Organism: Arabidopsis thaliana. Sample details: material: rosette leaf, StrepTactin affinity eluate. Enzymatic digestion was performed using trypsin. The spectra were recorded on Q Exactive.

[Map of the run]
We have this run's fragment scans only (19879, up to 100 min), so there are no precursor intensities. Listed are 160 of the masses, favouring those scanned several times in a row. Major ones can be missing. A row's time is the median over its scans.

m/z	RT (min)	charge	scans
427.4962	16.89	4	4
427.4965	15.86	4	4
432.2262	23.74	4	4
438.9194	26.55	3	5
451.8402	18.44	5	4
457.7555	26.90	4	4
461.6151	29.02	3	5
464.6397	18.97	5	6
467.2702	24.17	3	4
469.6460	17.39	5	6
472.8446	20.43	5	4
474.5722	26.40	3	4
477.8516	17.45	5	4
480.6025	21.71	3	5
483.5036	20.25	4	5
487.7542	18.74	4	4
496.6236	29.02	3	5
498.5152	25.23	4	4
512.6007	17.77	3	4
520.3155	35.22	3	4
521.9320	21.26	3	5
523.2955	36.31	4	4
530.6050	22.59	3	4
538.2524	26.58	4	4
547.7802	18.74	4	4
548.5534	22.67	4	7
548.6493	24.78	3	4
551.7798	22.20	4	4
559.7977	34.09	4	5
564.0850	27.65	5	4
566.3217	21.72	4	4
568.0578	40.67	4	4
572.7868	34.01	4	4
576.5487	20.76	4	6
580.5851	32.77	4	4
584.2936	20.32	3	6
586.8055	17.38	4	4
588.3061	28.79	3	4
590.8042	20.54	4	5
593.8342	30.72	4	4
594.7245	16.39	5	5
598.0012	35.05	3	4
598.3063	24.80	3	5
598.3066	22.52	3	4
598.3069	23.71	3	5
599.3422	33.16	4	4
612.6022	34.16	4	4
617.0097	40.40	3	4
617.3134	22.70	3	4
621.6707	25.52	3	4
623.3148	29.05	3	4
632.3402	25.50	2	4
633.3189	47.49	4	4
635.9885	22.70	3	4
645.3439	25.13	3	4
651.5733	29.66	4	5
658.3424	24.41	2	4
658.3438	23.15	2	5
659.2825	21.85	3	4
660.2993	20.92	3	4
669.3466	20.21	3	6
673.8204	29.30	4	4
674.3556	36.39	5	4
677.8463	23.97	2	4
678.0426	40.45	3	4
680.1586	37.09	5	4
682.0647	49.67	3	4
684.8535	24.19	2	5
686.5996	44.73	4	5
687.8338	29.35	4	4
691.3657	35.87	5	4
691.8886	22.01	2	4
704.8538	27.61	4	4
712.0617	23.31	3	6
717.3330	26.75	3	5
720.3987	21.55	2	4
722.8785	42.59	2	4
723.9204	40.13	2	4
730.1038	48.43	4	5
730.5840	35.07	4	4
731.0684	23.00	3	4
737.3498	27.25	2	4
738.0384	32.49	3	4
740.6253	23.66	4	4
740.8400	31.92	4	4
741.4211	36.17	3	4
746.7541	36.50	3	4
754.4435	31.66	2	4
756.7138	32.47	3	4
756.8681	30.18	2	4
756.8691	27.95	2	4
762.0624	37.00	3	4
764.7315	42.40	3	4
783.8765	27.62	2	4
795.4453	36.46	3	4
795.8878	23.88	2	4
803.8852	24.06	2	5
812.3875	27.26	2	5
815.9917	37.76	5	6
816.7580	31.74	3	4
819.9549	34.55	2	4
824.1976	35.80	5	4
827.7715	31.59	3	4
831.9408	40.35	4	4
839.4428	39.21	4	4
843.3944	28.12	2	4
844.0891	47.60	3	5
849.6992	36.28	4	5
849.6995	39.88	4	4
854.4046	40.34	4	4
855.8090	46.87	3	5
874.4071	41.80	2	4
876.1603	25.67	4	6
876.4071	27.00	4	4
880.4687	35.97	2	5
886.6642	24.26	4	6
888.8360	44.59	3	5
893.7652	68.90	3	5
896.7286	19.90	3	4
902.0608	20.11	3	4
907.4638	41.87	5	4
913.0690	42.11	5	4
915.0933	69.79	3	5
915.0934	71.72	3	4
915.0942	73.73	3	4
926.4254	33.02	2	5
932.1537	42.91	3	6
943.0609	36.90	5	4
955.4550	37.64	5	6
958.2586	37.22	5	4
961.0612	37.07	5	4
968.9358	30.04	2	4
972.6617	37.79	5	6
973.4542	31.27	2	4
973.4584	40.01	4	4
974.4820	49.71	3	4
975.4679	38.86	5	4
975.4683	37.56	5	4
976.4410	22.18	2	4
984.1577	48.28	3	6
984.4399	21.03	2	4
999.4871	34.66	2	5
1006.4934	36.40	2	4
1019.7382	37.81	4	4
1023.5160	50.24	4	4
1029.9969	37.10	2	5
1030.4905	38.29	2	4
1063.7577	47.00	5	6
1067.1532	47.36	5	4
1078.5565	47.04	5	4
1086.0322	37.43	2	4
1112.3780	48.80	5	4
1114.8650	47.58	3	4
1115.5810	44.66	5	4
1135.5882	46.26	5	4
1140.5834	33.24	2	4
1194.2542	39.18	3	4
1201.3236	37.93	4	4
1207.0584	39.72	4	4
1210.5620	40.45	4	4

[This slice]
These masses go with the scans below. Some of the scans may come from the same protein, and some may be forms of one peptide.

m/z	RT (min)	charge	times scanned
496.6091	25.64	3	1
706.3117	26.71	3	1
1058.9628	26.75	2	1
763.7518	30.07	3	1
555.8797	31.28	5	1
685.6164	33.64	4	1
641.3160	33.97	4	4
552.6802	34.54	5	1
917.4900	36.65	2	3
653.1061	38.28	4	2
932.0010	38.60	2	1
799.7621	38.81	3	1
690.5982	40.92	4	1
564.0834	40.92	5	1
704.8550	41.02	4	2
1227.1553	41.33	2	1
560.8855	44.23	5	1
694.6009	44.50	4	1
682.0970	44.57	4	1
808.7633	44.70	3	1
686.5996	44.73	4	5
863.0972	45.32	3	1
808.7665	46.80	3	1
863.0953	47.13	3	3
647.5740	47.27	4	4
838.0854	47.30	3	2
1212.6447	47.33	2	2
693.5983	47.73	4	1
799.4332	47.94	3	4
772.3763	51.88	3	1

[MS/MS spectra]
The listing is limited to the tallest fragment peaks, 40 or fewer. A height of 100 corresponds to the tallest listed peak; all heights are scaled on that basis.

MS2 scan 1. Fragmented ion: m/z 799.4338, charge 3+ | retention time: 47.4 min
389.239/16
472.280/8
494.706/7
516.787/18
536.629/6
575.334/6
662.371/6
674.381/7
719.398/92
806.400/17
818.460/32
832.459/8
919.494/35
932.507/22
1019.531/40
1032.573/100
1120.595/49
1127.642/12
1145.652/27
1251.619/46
Ranked matches: {"TVDFKNTLLIMTSNVGSSVIEK": "high"}
From: Chaperone protein ClpC1, chloroplastic (CLPC1, Q9FI56) (or a close relative)
Assigned peaks:
389.239  y3
575.334  y5
662.371  y6
719.398  y7
818.460  y8
932.507  y9
1019.531  y10
1120.595  y11
1251.619  y12
806.400  b7
919.494  b8
1032.573  b9
516.787  b9²⁺
1145.652  b10
1127.642  b10-H2O

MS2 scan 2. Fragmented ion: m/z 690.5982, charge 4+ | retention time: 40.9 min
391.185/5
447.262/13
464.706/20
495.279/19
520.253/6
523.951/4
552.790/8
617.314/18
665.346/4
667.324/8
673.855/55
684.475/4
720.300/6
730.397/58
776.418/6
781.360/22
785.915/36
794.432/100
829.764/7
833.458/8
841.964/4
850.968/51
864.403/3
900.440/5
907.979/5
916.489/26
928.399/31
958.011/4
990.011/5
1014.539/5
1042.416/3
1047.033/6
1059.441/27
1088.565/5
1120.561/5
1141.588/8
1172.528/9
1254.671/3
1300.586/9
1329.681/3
Ranked matches: {"AHPDVFNM[Oxidation]MLQILEDGRLTDSKGR": "high"}
From: Chaperone protein ClpC1, chloroplastic (CLPC1, Q9FI56) (or a close relative)
Assigned peaks:
447.262  y4
776.418  y7
495.279  y9²⁺
552.790  y10²⁺
617.314  y11²⁺
673.855  y12²⁺
730.397  y13²⁺
794.432  y14²⁺
850.968  y15²⁺
916.489  y16²⁺
990.011  y17²⁺
1047.033  y18²⁺
1120.561  y19²⁺
520.253  b5
667.324  b6
781.360  b7
391.185  b7²⁺
928.399  b8
464.706  b8²⁺
1059.441  b9
1172.528  b10
1300.586  b11
1329.681  y12-NH3
665.346  y12-NH3²⁺
785.915  y14-NH3²⁺
841.964  y15-H2O²⁺
907.979  y16-NH3²⁺
958.011  y17-CH4SO²⁺
1088.565  y19-CH4SO²⁺
864.403  b8-CH4SO
1042.416  b9-NH3
720.300  internal-PDVFNM[Oxidation]

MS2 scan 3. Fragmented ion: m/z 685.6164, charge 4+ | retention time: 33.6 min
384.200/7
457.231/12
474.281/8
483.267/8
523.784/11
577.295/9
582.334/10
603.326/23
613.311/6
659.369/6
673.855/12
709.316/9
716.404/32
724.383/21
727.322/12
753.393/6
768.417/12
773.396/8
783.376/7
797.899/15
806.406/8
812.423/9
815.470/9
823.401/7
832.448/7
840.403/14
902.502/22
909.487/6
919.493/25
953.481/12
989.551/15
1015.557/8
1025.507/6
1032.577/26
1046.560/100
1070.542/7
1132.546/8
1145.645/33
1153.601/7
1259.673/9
Relative to scan 1, this peptide measures about 343.16 Da heavier. The peaks in common include scan 1's b7, b8, b9 and b10.
Ranked matches: {"TVDFKNTLLIM[Oxidation]TSNVGSSVIEK[Carbamidomethyl]GGR": "medium"}
From: Chaperone protein ClpC1, chloroplastic (CLPC1, Q9FI56) (or a close relative), if the peptide is right
Assigned peaks:
474.281  y4
603.326  y5
716.404  y6
815.470  y7
902.502  y8
989.551  y9
1046.560  y10
523.784  y10²⁺
1259.673  y12
673.855  y13²⁺
724.383  y14²⁺
806.406  b7
919.493  b8
1032.577  b9
1145.645  b10
797.899  b14²⁺
1015.557  b9-NH3

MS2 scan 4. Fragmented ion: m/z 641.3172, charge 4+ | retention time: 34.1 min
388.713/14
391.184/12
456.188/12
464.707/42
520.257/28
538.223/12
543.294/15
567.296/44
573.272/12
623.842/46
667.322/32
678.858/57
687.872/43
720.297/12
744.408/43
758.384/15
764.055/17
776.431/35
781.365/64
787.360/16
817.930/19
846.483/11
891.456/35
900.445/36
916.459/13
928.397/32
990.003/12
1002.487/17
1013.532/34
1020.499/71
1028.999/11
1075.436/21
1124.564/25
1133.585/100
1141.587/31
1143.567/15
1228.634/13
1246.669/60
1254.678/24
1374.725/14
Compared with scan 2, this peptide measures about 197.12 Da lighter. Recurring here: that scan's b5, b6, b7, b7²⁺, b8 and b8²⁺. Shifted by that mass, divided by the ion's charge: scan 2's y16²⁺ to 817.930 (y14²⁺ here).
Ranked matches: {"AHPDVFNM[Oxidation]M[Oxidation]LQILEDGRLTDSK": "high"}
From: Chaperone protein ClpC1, chloroplastic (CLPC1, Q9FI56) (or a close relative)
Assigned peaks:
776.431  y7
388.713  y7²⁺
891.456  y8
1020.499  y9
1133.585  y10
567.296  y10²⁺
1246.669  y11
623.842  y11²⁺
1374.725  y12
687.872  y12²⁺
744.408  y13²⁺
817.930  y14²⁺
520.257  b5
667.322  b6
781.365  b7
391.184  b7²⁺
928.397  b8
464.707  b8²⁺
1075.436  b9
538.223  b9²⁺
1002.487  y9-H2O
678.858  y12-H2O²⁺
456.188  b8-NH3²⁺
573.272  internal-PDVFN

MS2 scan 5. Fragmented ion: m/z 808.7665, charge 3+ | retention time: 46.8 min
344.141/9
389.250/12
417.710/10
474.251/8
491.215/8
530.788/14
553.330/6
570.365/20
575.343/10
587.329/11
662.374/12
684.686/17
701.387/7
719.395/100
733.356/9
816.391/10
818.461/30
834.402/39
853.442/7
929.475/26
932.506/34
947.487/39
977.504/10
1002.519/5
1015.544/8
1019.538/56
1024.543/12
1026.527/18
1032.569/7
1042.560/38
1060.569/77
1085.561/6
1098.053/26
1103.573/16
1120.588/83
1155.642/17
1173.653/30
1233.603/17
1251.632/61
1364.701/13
Relative to scan 1, this peptide measures about 28.00 Da heavier. Shared peaks include scan 1's y5, y6, y7, y8, y9, y10, y11 and y12. Shifted by that mass, divided by the ion's charge: that scan's b7 to 834.402, b8 to 947.487, b9 to 1060.569, b9²⁺ to 530.788, b10 to 1173.653.
Ranked matches: {"[Formyl]-TVDFKNTLLIMTSNVGSSVIEK": "medium", "T[Formyl]VDFKNTLLIMTSNVGSSVIEK": "very low"}
Positional isomers that this scan does not fully resolve.
From: Chaperone protein ClpC1, chloroplastic (CLPC1, Q9FI56) (or a close relative)
Assigned peaks (top candidate):
575.343  y5
662.374  y6
719.395  y7
818.461  y8
932.506  y9
1019.538  y10
1120.588  y11
1251.632  y12
1364.701  y13
344.141  b3
491.215  b4
733.356  b6
834.402  b7
417.710  b7²⁺
947.487  b8
474.251  b8²⁺
1060.569  b9
530.788  b9²⁺
1173.653  b10
587.329  b10²⁺
853.442  b15²⁺
701.387  y7-H2O
1002.519  y10-NH3
1103.573  y11-NH3
1233.603  y12-H2O
1032.569  y19-NH3²⁺
816.391  b7-H2O
929.475  b8-H2O
1042.560  b9-H2O
1155.642  b10-H2O

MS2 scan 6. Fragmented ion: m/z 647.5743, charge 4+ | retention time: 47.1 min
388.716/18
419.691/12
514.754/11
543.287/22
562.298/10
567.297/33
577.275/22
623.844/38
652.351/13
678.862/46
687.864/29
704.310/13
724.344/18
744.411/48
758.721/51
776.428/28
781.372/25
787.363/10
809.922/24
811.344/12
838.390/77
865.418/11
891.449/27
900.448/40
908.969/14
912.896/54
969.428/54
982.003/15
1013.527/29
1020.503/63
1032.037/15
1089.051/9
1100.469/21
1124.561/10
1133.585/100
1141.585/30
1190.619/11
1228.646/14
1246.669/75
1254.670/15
Ranked matches: {"AH[Carbamidomethyl]PDVFNMMLQILEDGRLTDSK": "low", "AHPD[Carbamidomethyl]VFNMMLQILEDGRLTDSK": "very low", "[Carbamidomethyl]-AHPDVFNMMLQILEDGRLTDSK": "very low"}
Positional isomers that this scan does not fully resolve.
From: Chaperone protein ClpC1, chloroplastic (CLPC1, Q9FI56) (or a close relative), if the peptide is right
Assigned peaks (top candidate):
776.428  y7
388.716  y7²⁺
891.449  y8
1020.503  y9
1133.585  y10
567.297  y10²⁺
1246.669  y11
623.844  y11²⁺
687.864  y12²⁺
744.411  y13²⁺
809.922  y14²⁺
577.275  b5
724.344  b6
838.390  b7
419.691  b7²⁺
969.428  b8
1100.469  b9
1228.646  y11-H2O
678.862  y12-H2O²⁺
704.310  internal-PDVFNM

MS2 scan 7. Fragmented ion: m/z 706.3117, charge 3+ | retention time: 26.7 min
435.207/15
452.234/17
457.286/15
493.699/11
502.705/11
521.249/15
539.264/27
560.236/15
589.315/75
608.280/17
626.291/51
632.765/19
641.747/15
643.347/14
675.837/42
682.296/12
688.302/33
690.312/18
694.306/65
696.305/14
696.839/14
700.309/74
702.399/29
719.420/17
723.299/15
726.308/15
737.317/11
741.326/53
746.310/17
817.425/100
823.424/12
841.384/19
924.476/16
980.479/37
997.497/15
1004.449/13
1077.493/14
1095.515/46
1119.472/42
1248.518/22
Ranked matches: {"RIGFDLDYDEKDSSYNR, carrying an aluminium ion in place of three protons (+23.958 Da) at an undetermined site": "fairly high"}
From: Chaperone protein ClpC1, chloroplastic (CLPC1, Q9FI56)
Assigned peaks:
452.234  y3
539.264  y4
626.291  y5
741.326  y6
435.207  y7²⁺
589.315  b5
702.399  b6
817.425  b7
980.479  b8
1119.472  b9
560.236  b9²⁺
1248.518  b10
746.310  b12²⁺
521.249  y4-H2O
608.280  y5-H2O
723.299  y6-H2O
641.747  y10-H2O²⁺
737.317  b12-H2O²⁺
700.309  precursor-H2O³⁺

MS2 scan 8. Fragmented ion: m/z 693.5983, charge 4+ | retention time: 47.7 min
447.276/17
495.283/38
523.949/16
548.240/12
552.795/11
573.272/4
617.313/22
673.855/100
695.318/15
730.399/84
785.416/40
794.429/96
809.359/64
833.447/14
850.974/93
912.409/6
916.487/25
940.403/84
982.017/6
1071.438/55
Against scan 2, the neutral mass is about 12.00 Da heavier. Recurring here: that scan's y9²⁺, y10²⁺, y11²⁺, y12²⁺, y13²⁺, y14²⁺, y15²⁺ and y16²⁺. Moved by the same mass: that scan's b8 to 940.403, b9 to 1071.438.
Ranked matches: {"[Formyl]-AHPDVFNMMLQILEDGRLTDSKGR": "medium"}
From: Chaperone protein ClpC1, chloroplastic (CLPC1, Q9FI56) (or a close relative), if the peptide is right
Assigned peaks:
447.276  y4
495.283  y9²⁺
552.795  y10²⁺
617.313  y11²⁺
673.855  y12²⁺
730.399  y13²⁺
794.429  y14²⁺
850.974  y15²⁺
916.487  y16²⁺
982.017  y17²⁺
548.240  b5
695.318  b6
809.359  b7
940.403  b8
1071.438  b9
785.416  y14-H2O²⁺
912.409  a8
573.272  internal-PDVFN

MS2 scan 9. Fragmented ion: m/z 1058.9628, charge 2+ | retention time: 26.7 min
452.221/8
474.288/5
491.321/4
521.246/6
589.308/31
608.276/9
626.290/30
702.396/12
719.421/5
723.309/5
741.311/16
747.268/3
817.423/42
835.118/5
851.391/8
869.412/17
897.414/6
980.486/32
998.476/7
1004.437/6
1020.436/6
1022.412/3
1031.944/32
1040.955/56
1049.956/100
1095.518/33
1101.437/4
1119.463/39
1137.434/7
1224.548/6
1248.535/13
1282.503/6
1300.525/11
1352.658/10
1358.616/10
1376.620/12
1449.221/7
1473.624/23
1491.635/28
Same neutral mass as scan 7, at another charge and at about the same time. A modification may sit on another residue here, which would move the fragments between the two sites. The peaks in common include that scan's b5, b6, b7, b8, b10, y5 and y6.
Ranked matches: {"RIGFDLDYDEKDSSYNR with an aluminium ion in place of three protons (+23.958 Da); the site is not settled": "fairly high"}
From: Chaperone protein ClpC1, chloroplastic (CLPC1, Q9FI56)
Assigned peaks:
452.221  y3
626.290  y5
741.311  y6
869.412  y7
1022.412  y8
1137.434  y9
1300.525  y10
474.288  b4
589.308  b5
702.396  b6
817.423  b7
980.486  b8
1095.518  b9
1248.535  b10
1376.620  b11
1491.635  b12
521.246  y4-H2O
608.276  y5-H2O
723.309  y6-H2O
851.391  y7-H2O
1282.503  y10-H2O
1358.616  b11-H2O
1473.624  b12-H2O
1049.956  precursor-H2O²⁺

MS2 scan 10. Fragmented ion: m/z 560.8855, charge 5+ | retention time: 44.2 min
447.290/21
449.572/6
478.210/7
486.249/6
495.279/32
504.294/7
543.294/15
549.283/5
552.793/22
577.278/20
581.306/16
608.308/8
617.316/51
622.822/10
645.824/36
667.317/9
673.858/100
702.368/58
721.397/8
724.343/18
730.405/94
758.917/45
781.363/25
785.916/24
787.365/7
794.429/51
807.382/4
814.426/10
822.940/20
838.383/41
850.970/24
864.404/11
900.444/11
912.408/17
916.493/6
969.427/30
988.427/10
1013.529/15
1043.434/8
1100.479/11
Ranked matches: {"[Carbamidomethyl]-AHPDVFNMMLQILEDGRLTDSKGR": "very low", "AH[Carbamidomethyl]PDVFNMMLQILEDGRLTDSKGR": "very low", "AHPD[Carbamidomethyl]VFNMMLQILEDGRLTDSKGR": "very low"}
Positional isomers that this scan does not fully resolve.
From: Chaperone protein ClpC1, chloroplastic (CLPC1, Q9FI56) (or a close relative), if the peptide is right
Assigned peaks (top candidate):
495.279  y9²⁺
552.793  y10²⁺
617.316  y11²⁺
673.858  y12²⁺
449.572  y12³⁺
730.405  y13²⁺
794.429  y14²⁺
850.970  y15²⁺
916.493  y16²⁺
478.210  b4
577.278  b5
724.343  b6
838.383  b7
969.427  b8
1100.479  b9
608.308  y11-H2O²⁺
721.397  y13-H2O²⁺
785.916  y14-NH3²⁺
549.283  a5

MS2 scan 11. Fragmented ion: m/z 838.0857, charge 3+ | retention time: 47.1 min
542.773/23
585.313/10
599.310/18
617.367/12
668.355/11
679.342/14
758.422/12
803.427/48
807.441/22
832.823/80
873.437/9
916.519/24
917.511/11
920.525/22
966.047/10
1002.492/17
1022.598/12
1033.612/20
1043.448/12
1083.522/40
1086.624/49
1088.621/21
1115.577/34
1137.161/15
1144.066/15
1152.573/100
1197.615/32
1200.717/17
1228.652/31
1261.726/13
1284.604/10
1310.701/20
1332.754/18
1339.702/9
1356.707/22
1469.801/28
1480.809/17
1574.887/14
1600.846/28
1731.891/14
Ranked matches: {"AHPDVFNMMLQILEDGRLTD[Dehydrated]SK": "very low", "AHPDVFNMMLQILEDGRLT[Dehydrated]DSK": "very low"}
Positional isomers that this scan does not fully resolve.
From: Chaperone protein ClpC1, chloroplastic (CLPC1, Q9FI56) (or a close relative), if the peptide is right
Assigned peaks (top candidate):
758.422  y7
873.437  y8
1002.492  y9
1115.577  y10
1228.652  y11
1356.707  y12
1469.801  y13
1600.846  y14
1731.891  y15
1152.573  y20²⁺
1043.448  b9
1284.604  b11
1339.702  y12-NH3
1144.066  y20-NH3²⁺

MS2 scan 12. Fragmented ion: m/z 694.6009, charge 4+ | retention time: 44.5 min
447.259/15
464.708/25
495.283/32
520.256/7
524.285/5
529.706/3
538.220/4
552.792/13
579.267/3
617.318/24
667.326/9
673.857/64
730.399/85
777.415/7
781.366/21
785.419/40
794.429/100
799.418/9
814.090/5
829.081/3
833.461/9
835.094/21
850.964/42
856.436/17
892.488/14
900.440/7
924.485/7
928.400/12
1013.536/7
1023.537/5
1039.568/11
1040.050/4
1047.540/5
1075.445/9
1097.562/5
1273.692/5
Against scan 2, this peptide measures about 16.01 Da heavier. Recurring here: scan 2's y4, y9²⁺, y10²⁺, y11²⁺, y12²⁺, y13²⁺, y14²⁺ and y15²⁺. Shifted by that mass, divided by the ion's charge: that scan's b9 to 1075.445, y16²⁺ to 924.485.
Ranked matches: {"AHPDVFNM[Oxidation]M[Oxidation]LQILEDGRLTDSKGR": "fairly high"}
From: Chaperone protein ClpC1, chloroplastic (CLPC1, Q9FI56) (or a close relative)
Assigned peaks:
447.259  y4
495.283  y9²⁺
552.792  y10²⁺
617.318  y11²⁺
673.857  y12²⁺
730.399  y13²⁺
794.429  y14²⁺
850.964  y15²⁺
924.485  y16²⁺
856.436  y22³⁺
520.256  b5
667.326  b6
781.366  b7
928.400  b8
464.708  b8²⁺
1075.445  b9
538.220  b9²⁺
785.419  y14-H2O²⁺
892.488  y16-CH4SO²⁺
529.706  b9-NH3²⁺

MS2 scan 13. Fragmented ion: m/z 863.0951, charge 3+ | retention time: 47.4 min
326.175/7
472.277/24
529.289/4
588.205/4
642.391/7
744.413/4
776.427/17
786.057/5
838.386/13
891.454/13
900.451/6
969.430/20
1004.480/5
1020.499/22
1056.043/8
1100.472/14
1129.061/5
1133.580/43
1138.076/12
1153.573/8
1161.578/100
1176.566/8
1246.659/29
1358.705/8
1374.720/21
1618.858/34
Ranked matches: {"[Carbamidomethyl]-AHPDVFNMMLQILEDGRLTDSK": "very low", "AH[Carbamidomethyl]PDVFNMMLQILEDGRLTDSK": "very low"}
Positional isomers that this scan does not fully resolve.
From: Chaperone protein ClpC1, chloroplastic (CLPC1, Q9FI56) (or a close relative), if the peptide is right
Assigned peaks (top candidate):
776.427  y7
891.454  y8
1020.499  y9
1133.580  y10
1246.659  y11
1374.720  y12
744.413  y13²⁺
1618.858  y14
1161.578  y20²⁺
838.386  b7
969.430  b8
1100.472  b9
1004.480  b17-NH3²⁺

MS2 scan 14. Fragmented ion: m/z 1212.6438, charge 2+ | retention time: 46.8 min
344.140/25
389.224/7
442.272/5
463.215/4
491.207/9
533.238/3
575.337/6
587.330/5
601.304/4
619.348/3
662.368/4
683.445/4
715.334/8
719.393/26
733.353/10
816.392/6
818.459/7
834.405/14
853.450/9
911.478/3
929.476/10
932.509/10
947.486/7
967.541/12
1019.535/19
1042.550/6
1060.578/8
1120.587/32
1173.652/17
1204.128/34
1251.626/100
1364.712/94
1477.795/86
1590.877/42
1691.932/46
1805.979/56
Compared with scan 1, this peptide measures about 27.99 Da heavier. Shared peaks include that scan's y5, y6, y7, y8, y9, y10, y11 and y12. Shifted by that mass: that scan's b7 to 834.405, b8 to 947.486, b9 to 1060.578, b10 to 1173.652.
Ranked matches: {"[Formyl]-TVDFKNTLLIMTSNVGSSVIEK": "medium"}
From: Chaperone protein ClpC1, chloroplastic (CLPC1, Q9FI56) (or a close relative), if the peptide is right
Assigned peaks:
575.337  y5
662.368  y6
719.393  y7
818.459  y8
932.509  y9
1019.535  y10
1120.587  y11
1251.626  y12
1364.712  y13
1477.795  y14
1590.877  y15
1691.932  y16
1805.979  y17
967.541  y18²⁺
344.140  b3
491.207  b4
733.353  b6
834.405  b7
947.486  b8
1060.578  b9
1173.652  b10
853.450  b15²⁺
601.304  b5-H2O
715.334  b6-H2O
816.392  b7-H2O
929.476  b8-H2O
1042.550  b9-H2O
1204.128  precursor-NH3²⁺

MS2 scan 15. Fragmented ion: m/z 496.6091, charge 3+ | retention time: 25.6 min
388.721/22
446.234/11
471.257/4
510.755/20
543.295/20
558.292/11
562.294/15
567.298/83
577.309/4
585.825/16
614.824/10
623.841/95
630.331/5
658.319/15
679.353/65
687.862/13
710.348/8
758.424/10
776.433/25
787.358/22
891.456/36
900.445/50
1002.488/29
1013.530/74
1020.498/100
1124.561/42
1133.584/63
Against scan 4, this peptide measures about 1074.43 Da lighter. Recurring here: that scan's y7, y7²⁺, y8, y9, y10, y10²⁺, y11²⁺ and y12²⁺.
Ranked matches: {"LQILEDGRLTDSK": "high"}
From: Chaperone protein ClpC1, chloroplastic (CLPC1, Q9FI56) (or a close relative)
Assigned peaks:
776.433  y7
388.721  y7²⁺
891.456  y8
446.234  y8²⁺
1020.498  y9
510.755  y9²⁺
1133.584  y10
567.298  y10²⁺
623.841  y11²⁺
687.862  y12²⁺
758.424  y7-H2O
1002.488  y9-H2O
558.292  y10-H2O²⁺
679.353  y12-NH3²⁺

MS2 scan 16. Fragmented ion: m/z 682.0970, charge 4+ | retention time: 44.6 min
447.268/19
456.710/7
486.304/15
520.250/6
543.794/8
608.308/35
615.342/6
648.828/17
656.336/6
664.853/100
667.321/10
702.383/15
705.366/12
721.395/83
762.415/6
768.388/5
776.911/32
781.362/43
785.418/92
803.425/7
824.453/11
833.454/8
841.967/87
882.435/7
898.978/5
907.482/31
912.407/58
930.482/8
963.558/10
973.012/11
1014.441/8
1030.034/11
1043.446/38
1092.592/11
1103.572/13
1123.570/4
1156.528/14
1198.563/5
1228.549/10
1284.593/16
Ranked matches: {"AHPDVFNMMLQILED[Dehydrated]GRLTDSKGR": "very low", "AHPDVFNMMLQILEDGRLTD[Dehydrated]SKGR": "very low", "AHPDVFNMMLQILEDGRLT[Dehydrated]DSKGR": "very low"}
Positional isomers that this scan does not fully resolve.
From: Chaperone protein ClpC1, chloroplastic (CLPC1, Q9FI56) (or a close relative), if the peptide is right
Assigned peaks (top candidate):
447.268  y4
543.794  y10²⁺
608.308  y11²⁺
664.853  y12²⁺
721.395  y13²⁺
785.418  y14²⁺
841.967  y15²⁺
907.482  y16²⁺
973.012  y17²⁺
1030.034  y18²⁺
1103.572  y19²⁺
520.250  b5
667.321  b6
781.362  b7
912.407  b8
456.710  b8²⁺
1043.446  b9
1156.528  b10
1284.593  b11
1198.563  y11-NH3
656.336  y12-NH3²⁺
776.911  y14-NH3²⁺
833.454  y15-NH3²⁺
898.978  y16-NH3²⁺

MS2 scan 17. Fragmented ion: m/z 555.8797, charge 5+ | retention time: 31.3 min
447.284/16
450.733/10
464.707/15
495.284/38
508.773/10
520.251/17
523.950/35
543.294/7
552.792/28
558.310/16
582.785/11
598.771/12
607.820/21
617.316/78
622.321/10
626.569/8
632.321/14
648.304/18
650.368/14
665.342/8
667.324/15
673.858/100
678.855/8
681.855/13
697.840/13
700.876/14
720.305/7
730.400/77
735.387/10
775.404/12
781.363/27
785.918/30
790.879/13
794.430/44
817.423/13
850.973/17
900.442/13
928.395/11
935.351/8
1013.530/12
The same neutral mass as scan 12, at another charge, but 13 min earlier. The peaks in common include that scan's b8²⁺, y9²⁺, y10²⁺, y11²⁺, y12²⁺, y13²⁺, y14²⁺ and y15²⁺.
Ranked matches: {"AHPDVFNM[Oxidation]M[Oxidation]LQILEDGRLTDSKGR": "fairly high"}
From: Chaperone protein ClpC1, chloroplastic (CLPC1, Q9FI56) (or a close relative)
Assigned peaks:
495.284  y9²⁺
552.792  y10²⁺
617.316  y11²⁺
673.858  y12²⁺
730.400  y13²⁺
794.430  y14²⁺
850.973  y15²⁺
520.251  b5
667.324  b6
781.363  b7
928.395  b8
464.707  b8²⁺
665.342  y12-NH3²⁺
785.918  y14-NH3²⁺
720.305  internal-PDVFNM[Oxidation]

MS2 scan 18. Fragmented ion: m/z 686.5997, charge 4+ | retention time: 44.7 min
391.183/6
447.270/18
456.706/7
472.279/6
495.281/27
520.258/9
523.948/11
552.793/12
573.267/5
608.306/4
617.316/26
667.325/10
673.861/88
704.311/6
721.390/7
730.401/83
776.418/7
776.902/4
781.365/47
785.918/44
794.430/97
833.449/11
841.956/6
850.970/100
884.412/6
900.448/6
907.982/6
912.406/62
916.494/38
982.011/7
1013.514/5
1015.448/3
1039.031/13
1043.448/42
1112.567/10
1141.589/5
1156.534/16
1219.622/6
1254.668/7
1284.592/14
Relative to scan 2, the neutral mass is about 15.99 Da lighter. Shared peaks include that scan's y9²⁺, y10²⁺, y11²⁺, y12²⁺, y13²⁺, y14²⁺, y15²⁺ and y16²⁺. Shifted by that mass, divided by the ion's charge: that scan's b8 to 912.406, b8²⁺ to 456.706, b9 to 1043.448, b10 to 1156.534, b11 to 1284.592.
Ranked matches: {"AHPDVFNMMLQILEDGRLTDSKGR": "high"}
From: Chaperone protein ClpC1, chloroplastic (CLPC1, Q9FI56) (or a close relative)
Assigned peaks:
447.270  y4
495.281  y9²⁺
552.793  y10²⁺
617.316  y11²⁺
673.861  y12²⁺
730.401  y13²⁺
794.430  y14²⁺
850.970  y15²⁺
916.494  y16²⁺
982.011  y17²⁺
1039.031  y18²⁺
1112.567  y19²⁺
1219.622  y21²⁺
520.258  b5
667.325  b6
781.365  b7
391.183  b7²⁺
912.406  b8
456.706  b8²⁺
1043.448  b9
1156.534  b10
1284.592  b11
608.306  y11-H2O²⁺
721.390  y13-H2O²⁺
785.918  y14-NH3²⁺
841.956  y15-H2O²⁺
907.982  y16-NH3²⁺
884.412  a8
1015.448  a9
573.267  internal-PDVFN
704.311  internal-PDVFNM

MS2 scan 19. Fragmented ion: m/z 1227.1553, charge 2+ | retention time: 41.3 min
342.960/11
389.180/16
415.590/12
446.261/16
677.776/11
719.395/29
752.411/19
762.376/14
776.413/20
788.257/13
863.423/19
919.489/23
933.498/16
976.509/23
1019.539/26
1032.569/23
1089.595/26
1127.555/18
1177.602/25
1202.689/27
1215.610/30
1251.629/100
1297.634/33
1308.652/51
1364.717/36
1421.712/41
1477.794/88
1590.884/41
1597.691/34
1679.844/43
Ranked matches: {"TVDFK[Carbamidomethyl]NTLLIMTSNVGSSVIEK": "very low", "TVD[Carbamidomethyl]FKNTLLIMTSNVGSSVIEK": "very low"}
Positional isomers that this scan does not fully resolve.
From: Chaperone protein ClpC1, chloroplastic (CLPC1, Q9FI56) (or a close relative), if the peptide is right
Assigned peaks (top candidate):
719.395  y7
1019.539  y10
1251.629  y12
1364.717  y13
1477.794  y14
1590.884  y15
762.376  b6
863.423  b7
976.509  b8
1089.595  b9
1202.689  b10

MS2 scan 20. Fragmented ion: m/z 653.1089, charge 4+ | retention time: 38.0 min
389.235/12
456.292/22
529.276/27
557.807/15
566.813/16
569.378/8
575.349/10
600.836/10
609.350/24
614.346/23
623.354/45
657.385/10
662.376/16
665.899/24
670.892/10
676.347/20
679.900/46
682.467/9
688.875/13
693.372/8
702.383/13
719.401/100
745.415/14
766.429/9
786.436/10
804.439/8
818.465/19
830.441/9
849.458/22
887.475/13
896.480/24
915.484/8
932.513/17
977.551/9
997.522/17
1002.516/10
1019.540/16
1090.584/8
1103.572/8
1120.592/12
Against scan 1, the neutral mass is about 213.13 Da heavier. The peaks in common include scan 1's y6, y7, y8, y9 and y11. Moved by the same mass, divided by the ion's charge: scan 1's b7 to 1019.540 (b9 here), b9²⁺ to 623.354 (b11²⁺ here).
Ranked matches: {"GRTVDFKNTLLIMTSNVGSSVIEK": "high"}
From: Chaperone protein ClpC1, chloroplastic (CLPC1, Q9FI56) (or a close relative)
Assigned peaks:
575.349  y5
662.376  y6
719.401  y7
818.465  y8
932.513  y9
1120.592  y11
529.276  b5
676.347  b6
804.439  b7
1019.540  b9
566.813  b10²⁺
623.354  b11²⁺
679.900  b12²⁺
745.415  b13²⁺
896.480  b16²⁺
915.484  y9-NH3
1103.572  y11-NH3
786.436  b7-H2O
1002.516  b9-NH3
557.807  b10-H2O²⁺
614.346  b11-H2O²⁺
670.892  b12-H2O²⁺
830.441  b15-H2O²⁺
887.475  b16-H2O²⁺

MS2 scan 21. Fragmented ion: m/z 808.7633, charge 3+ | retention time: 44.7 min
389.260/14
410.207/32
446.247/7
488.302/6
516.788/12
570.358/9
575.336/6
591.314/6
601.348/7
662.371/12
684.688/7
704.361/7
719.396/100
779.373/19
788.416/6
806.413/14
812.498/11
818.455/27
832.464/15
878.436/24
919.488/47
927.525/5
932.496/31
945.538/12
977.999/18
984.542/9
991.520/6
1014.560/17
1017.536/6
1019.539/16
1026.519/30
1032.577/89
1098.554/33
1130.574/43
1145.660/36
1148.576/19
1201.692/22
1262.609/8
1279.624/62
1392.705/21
Relative to scan 1, the neutral mass is about 27.99 Da heavier. Recurring here: that scan's b9²⁺, b10, y5, y6, y7, y8, y9 and y10. Moved by the same mass: scan 1's y11 to 1148.576, y12 to 1279.624.
Ranked matches: {"TVDFKNTLLIMT[Formyl]SNVGSSVIEK": "fairly high"}
From: Chaperone protein ClpC1, chloroplastic (CLPC1, Q9FI56) (or a close relative)
Assigned peaks:
488.302  y4
575.336  y5
662.371  y6
719.396  y7
818.455  y8
932.496  y9
1019.539  y10
1148.576  y11
1279.624  y12
1392.705  y13
591.314  b5
806.413  b7
919.488  b8
1032.577  b9
516.788  b9²⁺
1145.660  b10
1130.574  y11-H2O
1262.609  y12-NH3
1014.560  b9-H2O

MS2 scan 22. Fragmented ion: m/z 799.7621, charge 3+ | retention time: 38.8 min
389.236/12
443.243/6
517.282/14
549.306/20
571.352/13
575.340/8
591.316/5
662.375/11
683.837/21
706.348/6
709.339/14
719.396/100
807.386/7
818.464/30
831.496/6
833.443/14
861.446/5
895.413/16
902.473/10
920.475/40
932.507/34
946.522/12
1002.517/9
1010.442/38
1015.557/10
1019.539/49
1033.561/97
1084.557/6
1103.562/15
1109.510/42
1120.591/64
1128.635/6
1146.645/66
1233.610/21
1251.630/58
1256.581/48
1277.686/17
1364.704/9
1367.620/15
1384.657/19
Compared with scan 1, this peptide measures about 0.98 Da heavier. The peaks in common include scan 1's y5, y6, y7, y8, y9, y10, y11 and y12. Shifted by that mass, divided by the ion's charge: scan 1's b7 to 807.386, b8 to 920.475, b9 to 1033.561, b9²⁺ to 517.282, b10 to 1146.645.
Ranked matches: {"TVDFKN[Deamidated]TLLIMTSNVGSSVIEK": "fairly high"}
From: Chaperone protein ClpC1, chloroplastic (CLPC1, Q9FI56) (or a close relative)
Assigned peaks:
575.340  y5
662.375  y6
719.396  y7
818.464  y8
932.507  y9
1019.539  y10
1120.591  y11
1251.630  y12
1364.704  y13
591.316  b5
706.348  b6
807.386  b7
920.475  b8
1033.561  b9
517.282  b9²⁺
1146.645  b10
1277.686  b11
1002.517  y10-NH3
1103.562  y11-NH3
1233.610  y12-H2O
902.473  b8-H2O
1015.557  b9-H2O
1128.635  b10-H2O

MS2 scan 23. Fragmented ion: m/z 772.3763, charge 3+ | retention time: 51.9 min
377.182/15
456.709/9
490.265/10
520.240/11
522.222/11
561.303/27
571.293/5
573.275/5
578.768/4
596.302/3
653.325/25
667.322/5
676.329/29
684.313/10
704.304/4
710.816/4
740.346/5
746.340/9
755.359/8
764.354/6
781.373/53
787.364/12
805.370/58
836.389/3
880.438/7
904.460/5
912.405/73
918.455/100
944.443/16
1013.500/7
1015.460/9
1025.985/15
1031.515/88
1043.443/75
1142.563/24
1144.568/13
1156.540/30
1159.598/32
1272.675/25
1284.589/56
Compared with scan 18, the neutral mass is about 428.26 Da lighter. Recurring here: that scan's b6, b7, b8, b8²⁺, b9, b10 and b11.
Ranked matches: {"AHPDVFNMMLQILEDGRLTD": "high"}
From: Chaperone protein ClpC1, chloroplastic (CLPC1, Q9FI56) (or a close relative)
Assigned peaks:
561.303  y5
676.329  y6
805.370  y7
918.455  y8
1159.598  y10
1272.675  y11
667.322  b6
781.373  b7
912.405  b8
456.709  b8²⁺
1043.443  b9
522.222  b9²⁺
1156.540  b10
578.768  b10²⁺
1284.589  b11
787.364  y7-H2O
1142.563  y10-NH3
571.293  y10-H2O²⁺
704.304  internal-PDVFNM

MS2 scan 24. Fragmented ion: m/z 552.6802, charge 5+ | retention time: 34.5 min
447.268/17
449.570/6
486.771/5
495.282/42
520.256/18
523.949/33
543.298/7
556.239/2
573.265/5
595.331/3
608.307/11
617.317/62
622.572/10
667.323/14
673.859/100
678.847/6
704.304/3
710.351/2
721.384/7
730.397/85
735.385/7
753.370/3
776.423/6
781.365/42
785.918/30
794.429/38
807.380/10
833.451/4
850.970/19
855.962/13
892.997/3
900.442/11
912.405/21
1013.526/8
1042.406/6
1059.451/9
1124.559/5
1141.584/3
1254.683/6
The same neutral mass as scan 2, at another charge, but 6 min earlier. A modification may sit on another residue here, which would move the fragments between the two sites. Shared peaks include that scan's y4, y7, y9²⁺, y11²⁺, y12²⁺, y13²⁺, y14²⁺ and y15²⁺.
Ranked matches: {"AHPDVFNMM[Oxidation]LQILEDGRLTDSKGR": "fairly high"}
From: Chaperone protein ClpC1, chloroplastic (CLPC1, Q9FI56) (or a close relative)
Assigned peaks:
447.268  y4
776.423  y7
495.282  y9²⁺
617.317  y11²⁺
673.859  y12²⁺
449.570  y12³⁺
730.397  y13²⁺
794.429  y14²⁺
850.970  y15²⁺
520.256  b5
667.323  b6
781.365  b7
912.405  b8
1059.451  b9
486.771  y9-NH3²⁺
608.307  y11-H2O²⁺
721.384  y13-H2O²⁺
785.918  y14-NH3²⁺
1042.406  b9-NH3
753.370  a7
573.265  internal-PDVFN

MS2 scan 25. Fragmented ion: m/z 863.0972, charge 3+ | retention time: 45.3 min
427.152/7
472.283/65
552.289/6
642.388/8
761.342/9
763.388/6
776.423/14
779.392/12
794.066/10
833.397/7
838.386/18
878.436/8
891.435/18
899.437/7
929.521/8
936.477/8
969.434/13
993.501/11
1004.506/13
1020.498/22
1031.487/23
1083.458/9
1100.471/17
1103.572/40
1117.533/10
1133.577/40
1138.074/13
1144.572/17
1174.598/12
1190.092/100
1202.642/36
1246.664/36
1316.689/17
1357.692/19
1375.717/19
Ranked matches: {"AHPD[Carbamidomethyl]VFNMMLQILEDGRLTDSK": "very low"}
From: Chaperone protein ClpC1, chloroplastic (CLPC1, Q9FI56) (or a close relative), if the peptide is right
Assigned peaks:
776.423  y7
1020.498  y9
1133.577  y10
1246.664  y11
1190.092  y20²⁺
838.386  b7
969.434  b8
1100.471  b9
1357.692  y12-NH3
1083.458  b9-NH3

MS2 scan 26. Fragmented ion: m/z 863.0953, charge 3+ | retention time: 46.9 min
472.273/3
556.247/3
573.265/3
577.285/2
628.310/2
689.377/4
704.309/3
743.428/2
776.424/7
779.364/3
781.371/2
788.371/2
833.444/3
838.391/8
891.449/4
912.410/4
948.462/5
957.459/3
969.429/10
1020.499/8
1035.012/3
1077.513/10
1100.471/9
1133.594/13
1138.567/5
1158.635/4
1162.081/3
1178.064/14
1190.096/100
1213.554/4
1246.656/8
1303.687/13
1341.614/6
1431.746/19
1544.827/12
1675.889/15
Ranked matches: {"AHPD[Carbamidomethyl]VFNMMLQILEDGRLTDSK": "very low"}
From: Chaperone protein ClpC1, chloroplastic (CLPC1, Q9FI56) (or a close relative), if the peptide is right
Assigned peaks:
776.424  y7
891.449  y8
1020.499  y9
1133.594  y10
1246.656  y11
1190.096  y20²⁺
838.391  b7
969.429  b8
1100.471  b9
1213.554  b10
1341.614  b11

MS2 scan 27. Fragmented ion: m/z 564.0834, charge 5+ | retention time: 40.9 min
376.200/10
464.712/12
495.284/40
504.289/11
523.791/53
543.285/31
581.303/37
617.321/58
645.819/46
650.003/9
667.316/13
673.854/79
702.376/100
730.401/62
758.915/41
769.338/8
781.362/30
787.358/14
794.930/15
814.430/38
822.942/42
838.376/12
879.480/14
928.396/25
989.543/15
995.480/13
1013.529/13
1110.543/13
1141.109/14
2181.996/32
Compared with scan 12, the neutral mass is about 41.01 Da heavier. Recurring here: scan 12's b6, b7 and b8.
Ranked matches: {"AHPDVFNM[Oxidation]MLQILEDGRLTDSK[Carbamidomethyl]GR": "low", "AHPDVFNMM[Oxidation]LQILEDGRLTDSK[Carbamidomethyl]GR": "very low"}
Positional isomers that this scan does not fully resolve.
From: Chaperone protein ClpC1, chloroplastic (CLPC1, Q9FI56) (or a close relative), if the peptide is right
Assigned peaks (top candidate):
504.289  y4
989.543  y8
495.284  y8²⁺
523.791  y9²⁺
581.303  y10²⁺
645.819  y11²⁺
702.376  y12²⁺
758.915  y13²⁺
822.942  y14²⁺
879.480  y15²⁺
667.316  b6
781.362  b7
928.396  b8
814.430  y14-NH3²⁺

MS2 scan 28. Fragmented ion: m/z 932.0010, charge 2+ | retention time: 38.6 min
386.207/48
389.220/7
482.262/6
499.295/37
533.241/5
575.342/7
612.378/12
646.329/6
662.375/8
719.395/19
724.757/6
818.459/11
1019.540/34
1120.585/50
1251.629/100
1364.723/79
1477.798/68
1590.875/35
Against scan 1, this peptide measures about 533.29 Da lighter. Recurring here: that scan's y5, y6, y7, y8, y10, y11 and y12. Moved by the same mass: that scan's b8 to 386.207 (b3 here).
Ranked matches: {"[Carbamidomethyl]-NTLLIMTSNVGSSVIEK": "medium"}
From: Chaperone protein ClpC1, chloroplastic (CLPC1, Q9FI56) (or a close relative), if the peptide is right
Assigned peaks:
575.342  y5
662.375  y6
719.395  y7
818.459  y8
1019.540  y10
1120.585  y11
1251.629  y12
1364.723  y13
1477.798  y14
1590.875  y15
386.207  b3
499.295  b4
612.378  b5
482.262  b4-NH3

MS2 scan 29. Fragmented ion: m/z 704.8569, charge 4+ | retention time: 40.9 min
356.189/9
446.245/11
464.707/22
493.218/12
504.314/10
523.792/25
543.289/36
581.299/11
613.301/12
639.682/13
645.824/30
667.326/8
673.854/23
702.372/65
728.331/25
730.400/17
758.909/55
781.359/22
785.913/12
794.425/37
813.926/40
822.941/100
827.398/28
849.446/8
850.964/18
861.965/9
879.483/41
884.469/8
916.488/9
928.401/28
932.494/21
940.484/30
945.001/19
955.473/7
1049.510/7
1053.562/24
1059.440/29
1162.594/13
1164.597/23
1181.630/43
Ranked matches: {"AHPDVFNM[Oxidation]MLQILEDGRLTDSK[Carbamidomethyl]GR": "very low", "AHPDVFNM[Oxidation]MLQILEDGRLTD[Carbamidomethyl]SKGR": "very low"}
Positional isomers that this scan does not fully resolve.
From: Chaperone protein ClpC1, chloroplastic (CLPC1, Q9FI56) (or a close relative), if the peptide is right
Assigned peaks (top candidate):
523.792  y9²⁺
581.299  y10²⁺
645.824  y11²⁺
702.372  y12²⁺
758.909  y13²⁺
822.941  y14²⁺
879.483  y15²⁺
945.001  y16²⁺
667.326  b6
781.359  b7
928.401  b8
464.707  b8²⁺
1059.440  b9
813.926  y14-H2O²⁺

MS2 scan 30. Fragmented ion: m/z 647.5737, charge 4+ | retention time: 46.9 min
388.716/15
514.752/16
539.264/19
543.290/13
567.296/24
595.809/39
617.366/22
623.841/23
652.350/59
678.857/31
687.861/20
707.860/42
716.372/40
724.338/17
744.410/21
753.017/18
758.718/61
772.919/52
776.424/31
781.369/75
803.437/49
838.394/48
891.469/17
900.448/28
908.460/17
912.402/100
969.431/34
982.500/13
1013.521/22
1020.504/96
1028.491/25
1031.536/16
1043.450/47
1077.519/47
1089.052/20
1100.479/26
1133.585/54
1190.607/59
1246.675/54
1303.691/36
Ranked matches: {"AHPDVFNMMLQILE[Carbamidomethyl]DGRLTDSK": "very low", "AHPDVFNMMLQILED[Carbamidomethyl]GRLTDSK": "very low"}
Positional isomers that this scan does not fully resolve.
From: Chaperone protein ClpC1, chloroplastic (CLPC1, Q9FI56) (or a close relative), if the peptide is right
Assigned peaks (top candidate):
776.424  y7
388.716  y7²⁺
891.469  y8
1077.519  y9
539.264  y9²⁺
1190.607  y10
595.809  y10²⁺
1303.691  y11
652.350  y11²⁺
716.372  y12²⁺
772.919  y13²⁺
781.369  b7
912.402  b8
1043.450  b9
707.860  y12-NH3²⁺

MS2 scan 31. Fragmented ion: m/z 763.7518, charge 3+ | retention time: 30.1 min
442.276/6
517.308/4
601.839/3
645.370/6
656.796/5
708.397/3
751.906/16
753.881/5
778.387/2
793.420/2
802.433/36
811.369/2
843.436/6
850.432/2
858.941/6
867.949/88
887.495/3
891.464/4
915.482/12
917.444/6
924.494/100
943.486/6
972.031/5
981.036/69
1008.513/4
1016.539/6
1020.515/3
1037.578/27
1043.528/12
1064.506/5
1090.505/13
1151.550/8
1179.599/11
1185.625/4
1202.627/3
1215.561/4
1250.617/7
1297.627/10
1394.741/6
Ranked matches: {"NTLLIMTSNVGSSVIEK[Carbamidomethyl]GGRR": "very low", "NTLLIMTSNVGSSVIE[Carbamidomethyl]KGGRR": "very low"}
Positional isomers that this scan does not fully resolve.
From: Chaperone protein ClpC1, chloroplastic (CLPC1, Q9FI56) (or a close relative), if the peptide is right
Assigned peaks (top candidate):
601.839  y11²⁺
708.397  y13²⁺
751.906  y14²⁺
802.433  y15²⁺
867.949  y16²⁺
924.494  y17²⁺
981.036  y18²⁺
1037.578  y19²⁺
1185.625  y11-NH3
793.420  y15-H2O²⁺
858.941  y16-H2O²⁺
915.482  y17-H2O²⁺
972.031  y18-H2O²⁺

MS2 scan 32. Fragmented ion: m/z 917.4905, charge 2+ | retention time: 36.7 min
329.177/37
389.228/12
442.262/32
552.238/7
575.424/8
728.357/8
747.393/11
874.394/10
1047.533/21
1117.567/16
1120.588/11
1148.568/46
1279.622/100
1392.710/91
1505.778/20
Ranked matches: {"NTLLIMTSNVGS[Formyl]SVIEK": "very low", "NTLLIMTSNVGSS[Formyl]VIEK": "very low"}
Positional isomers that this scan does not fully resolve.
From: Chaperone protein ClpC1, chloroplastic (CLPC1, Q9FI56) (or a close relative), if the peptide is right
Assigned peaks (top candidate):
747.393  y7
1047.533  y10
1148.568  y11
1279.622  y12
1392.710  y13
1505.778  y14
329.177  b3
442.262  b4

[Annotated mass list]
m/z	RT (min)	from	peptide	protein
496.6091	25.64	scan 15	LQILEDGRLTDSK	CLPC1 (or a close relative)
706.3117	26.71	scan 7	RIGFDLDYDEKDSSYNR, carrying an aluminium ion in place of three protons (+23.958 Da) at an undetermined site	CLPC1
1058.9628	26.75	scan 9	RIGFDLDYDEKDSSYNR, carrying an aluminium ion in place of three protons (+23.958 Da) at an undetermined site	CLPC1
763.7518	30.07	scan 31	NTLLIMTSNVGSSVIEK[Carbamidomethyl]GGRR (only a guess)	CLPC1 (or a close relative), if the peptide is right
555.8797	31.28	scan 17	AHPDVFNM[Oxidation]M[Oxidation]LQILEDGRLTDSKGR	CLPC1 (or a close relative)
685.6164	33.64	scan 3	TVDFKNTLLIM[Oxidation]TSNVGSSVIEK[Carbamidomethyl]GGR (uncertain)	CLPC1 (or a close relative), if the peptide is right
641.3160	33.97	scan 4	AHPDVFNM[Oxidation]M[Oxidation]LQILEDGRLTDSK	CLPC1 (or a close relative)
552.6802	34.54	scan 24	AHPDVFNMM[Oxidation]LQILEDGRLTDSKGR	CLPC1 (or a close relative)
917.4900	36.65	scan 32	NTLLIMTSNVGS[Formyl]SVIEK (only a guess)	CLPC1 (or a close relative), if the peptide is right
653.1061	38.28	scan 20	GRTVDFKNTLLIMTSNVGSSVIEK	CLPC1 (or a close relative)
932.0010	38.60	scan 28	[Carbamidomethyl]-NTLLIMTSNVGSSVIEK (uncertain)	CLPC1 (or a close relative), if the peptide is right
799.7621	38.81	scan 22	TVDFKN[Deamidated]TLLIMTSNVGSSVIEK	CLPC1 (or a close relative)
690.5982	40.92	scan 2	AHPDVFNM[Oxidation]MLQILEDGRLTDSKGR	CLPC1 (or a close relative)
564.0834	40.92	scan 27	AHPDVFNM[Oxidation]MLQILEDGRLTDSK[Carbamidomethyl]GR (uncertain)	CLPC1 (or a close relative), if the peptide is right
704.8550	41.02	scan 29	AHPDVFNM[Oxidation]MLQILEDGRLTDSK[Carbamidomethyl]GR (only a guess)	CLPC1 (or a close relative), if the peptide is right
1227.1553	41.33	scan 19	TVDFK[Carbamidomethyl]NTLLIMTSNVGSSVIEK (only a guess)	CLPC1 (or a close relative), if the peptide is right
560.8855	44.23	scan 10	[Carbamidomethyl]-AHPDVFNMMLQILEDGRLTDSKGR (only a guess)	CLPC1 (or a close relative), if the peptide is right
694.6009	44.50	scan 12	AHPDVFNM[Oxidation]M[Oxidation]LQILEDGRLTDSKGR	CLPC1 (or a close relative)
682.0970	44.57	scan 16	AHPDVFNMMLQILED[Dehydrated]GRLTDSKGR (only a guess)	CLPC1 (or a close relative), if the peptide is right
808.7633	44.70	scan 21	TVDFKNTLLIMT[Formyl]SNVGSSVIEK	CLPC1 (or a close relative)
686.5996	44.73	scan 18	AHPDVFNMMLQILEDGRLTDSKGR	CLPC1 (or a close relative)
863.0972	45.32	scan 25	AHPD[Carbamidomethyl]VFNMMLQILEDGRLTDSK (only a guess)	CLPC1 (or a close relative), if the peptide is right
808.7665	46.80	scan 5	[Formyl]-TVDFKNTLLIMTSNVGSSVIEK (site uncertain)	CLPC1 (or a close relative)
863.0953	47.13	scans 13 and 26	AHPD[Carbamidomethyl]VFNMMLQILEDGRLTDSK (only a guess)	CLPC1 (or a close relative), if the peptide is right
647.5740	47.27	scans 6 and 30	AH[Carbamidomethyl]PDVFNMMLQILEDGRLTDSK (only a guess)	CLPC1 (or a close relative), if the peptide is right
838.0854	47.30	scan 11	AHPDVFNMMLQILEDGRLTD[Dehydrated]SK (only a guess)	CLPC1 (or a close relative), if the peptide is right
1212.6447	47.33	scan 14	[Formyl]-TVDFKNTLLIMTSNVGSSVIEK (uncertain)	CLPC1 (or a close relative), if the peptide is right
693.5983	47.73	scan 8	[Formyl]-AHPDVFNMMLQILEDGRLTDSKGR (uncertain)	CLPC1 (or a close relative), if the peptide is right
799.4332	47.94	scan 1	TVDFKNTLLIMTSNVGSSVIEK	CLPC1 (or a close relative)
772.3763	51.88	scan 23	AHPDVFNMMLQILEDGRLTD	CLPC1 (or a close relative)

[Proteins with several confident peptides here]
- Scans 1, 2, 4, 5, 7, 9, 12, 15, 17, 18, 20, 21, 22, 23 and 24: 7 peptides of Chaperone protein ClpC1, chloroplastic (CLPC1, Q9FI56). These scans cover residues 722-767 and 771-787 of its 929 residues. 6 of the peptides could also come from a close relative. Scans 3, 6, 8, 10, 11, 13, 14, 16, 19, 25, 26, 27, 28, 29, 30, 31 and 32 may belong here too.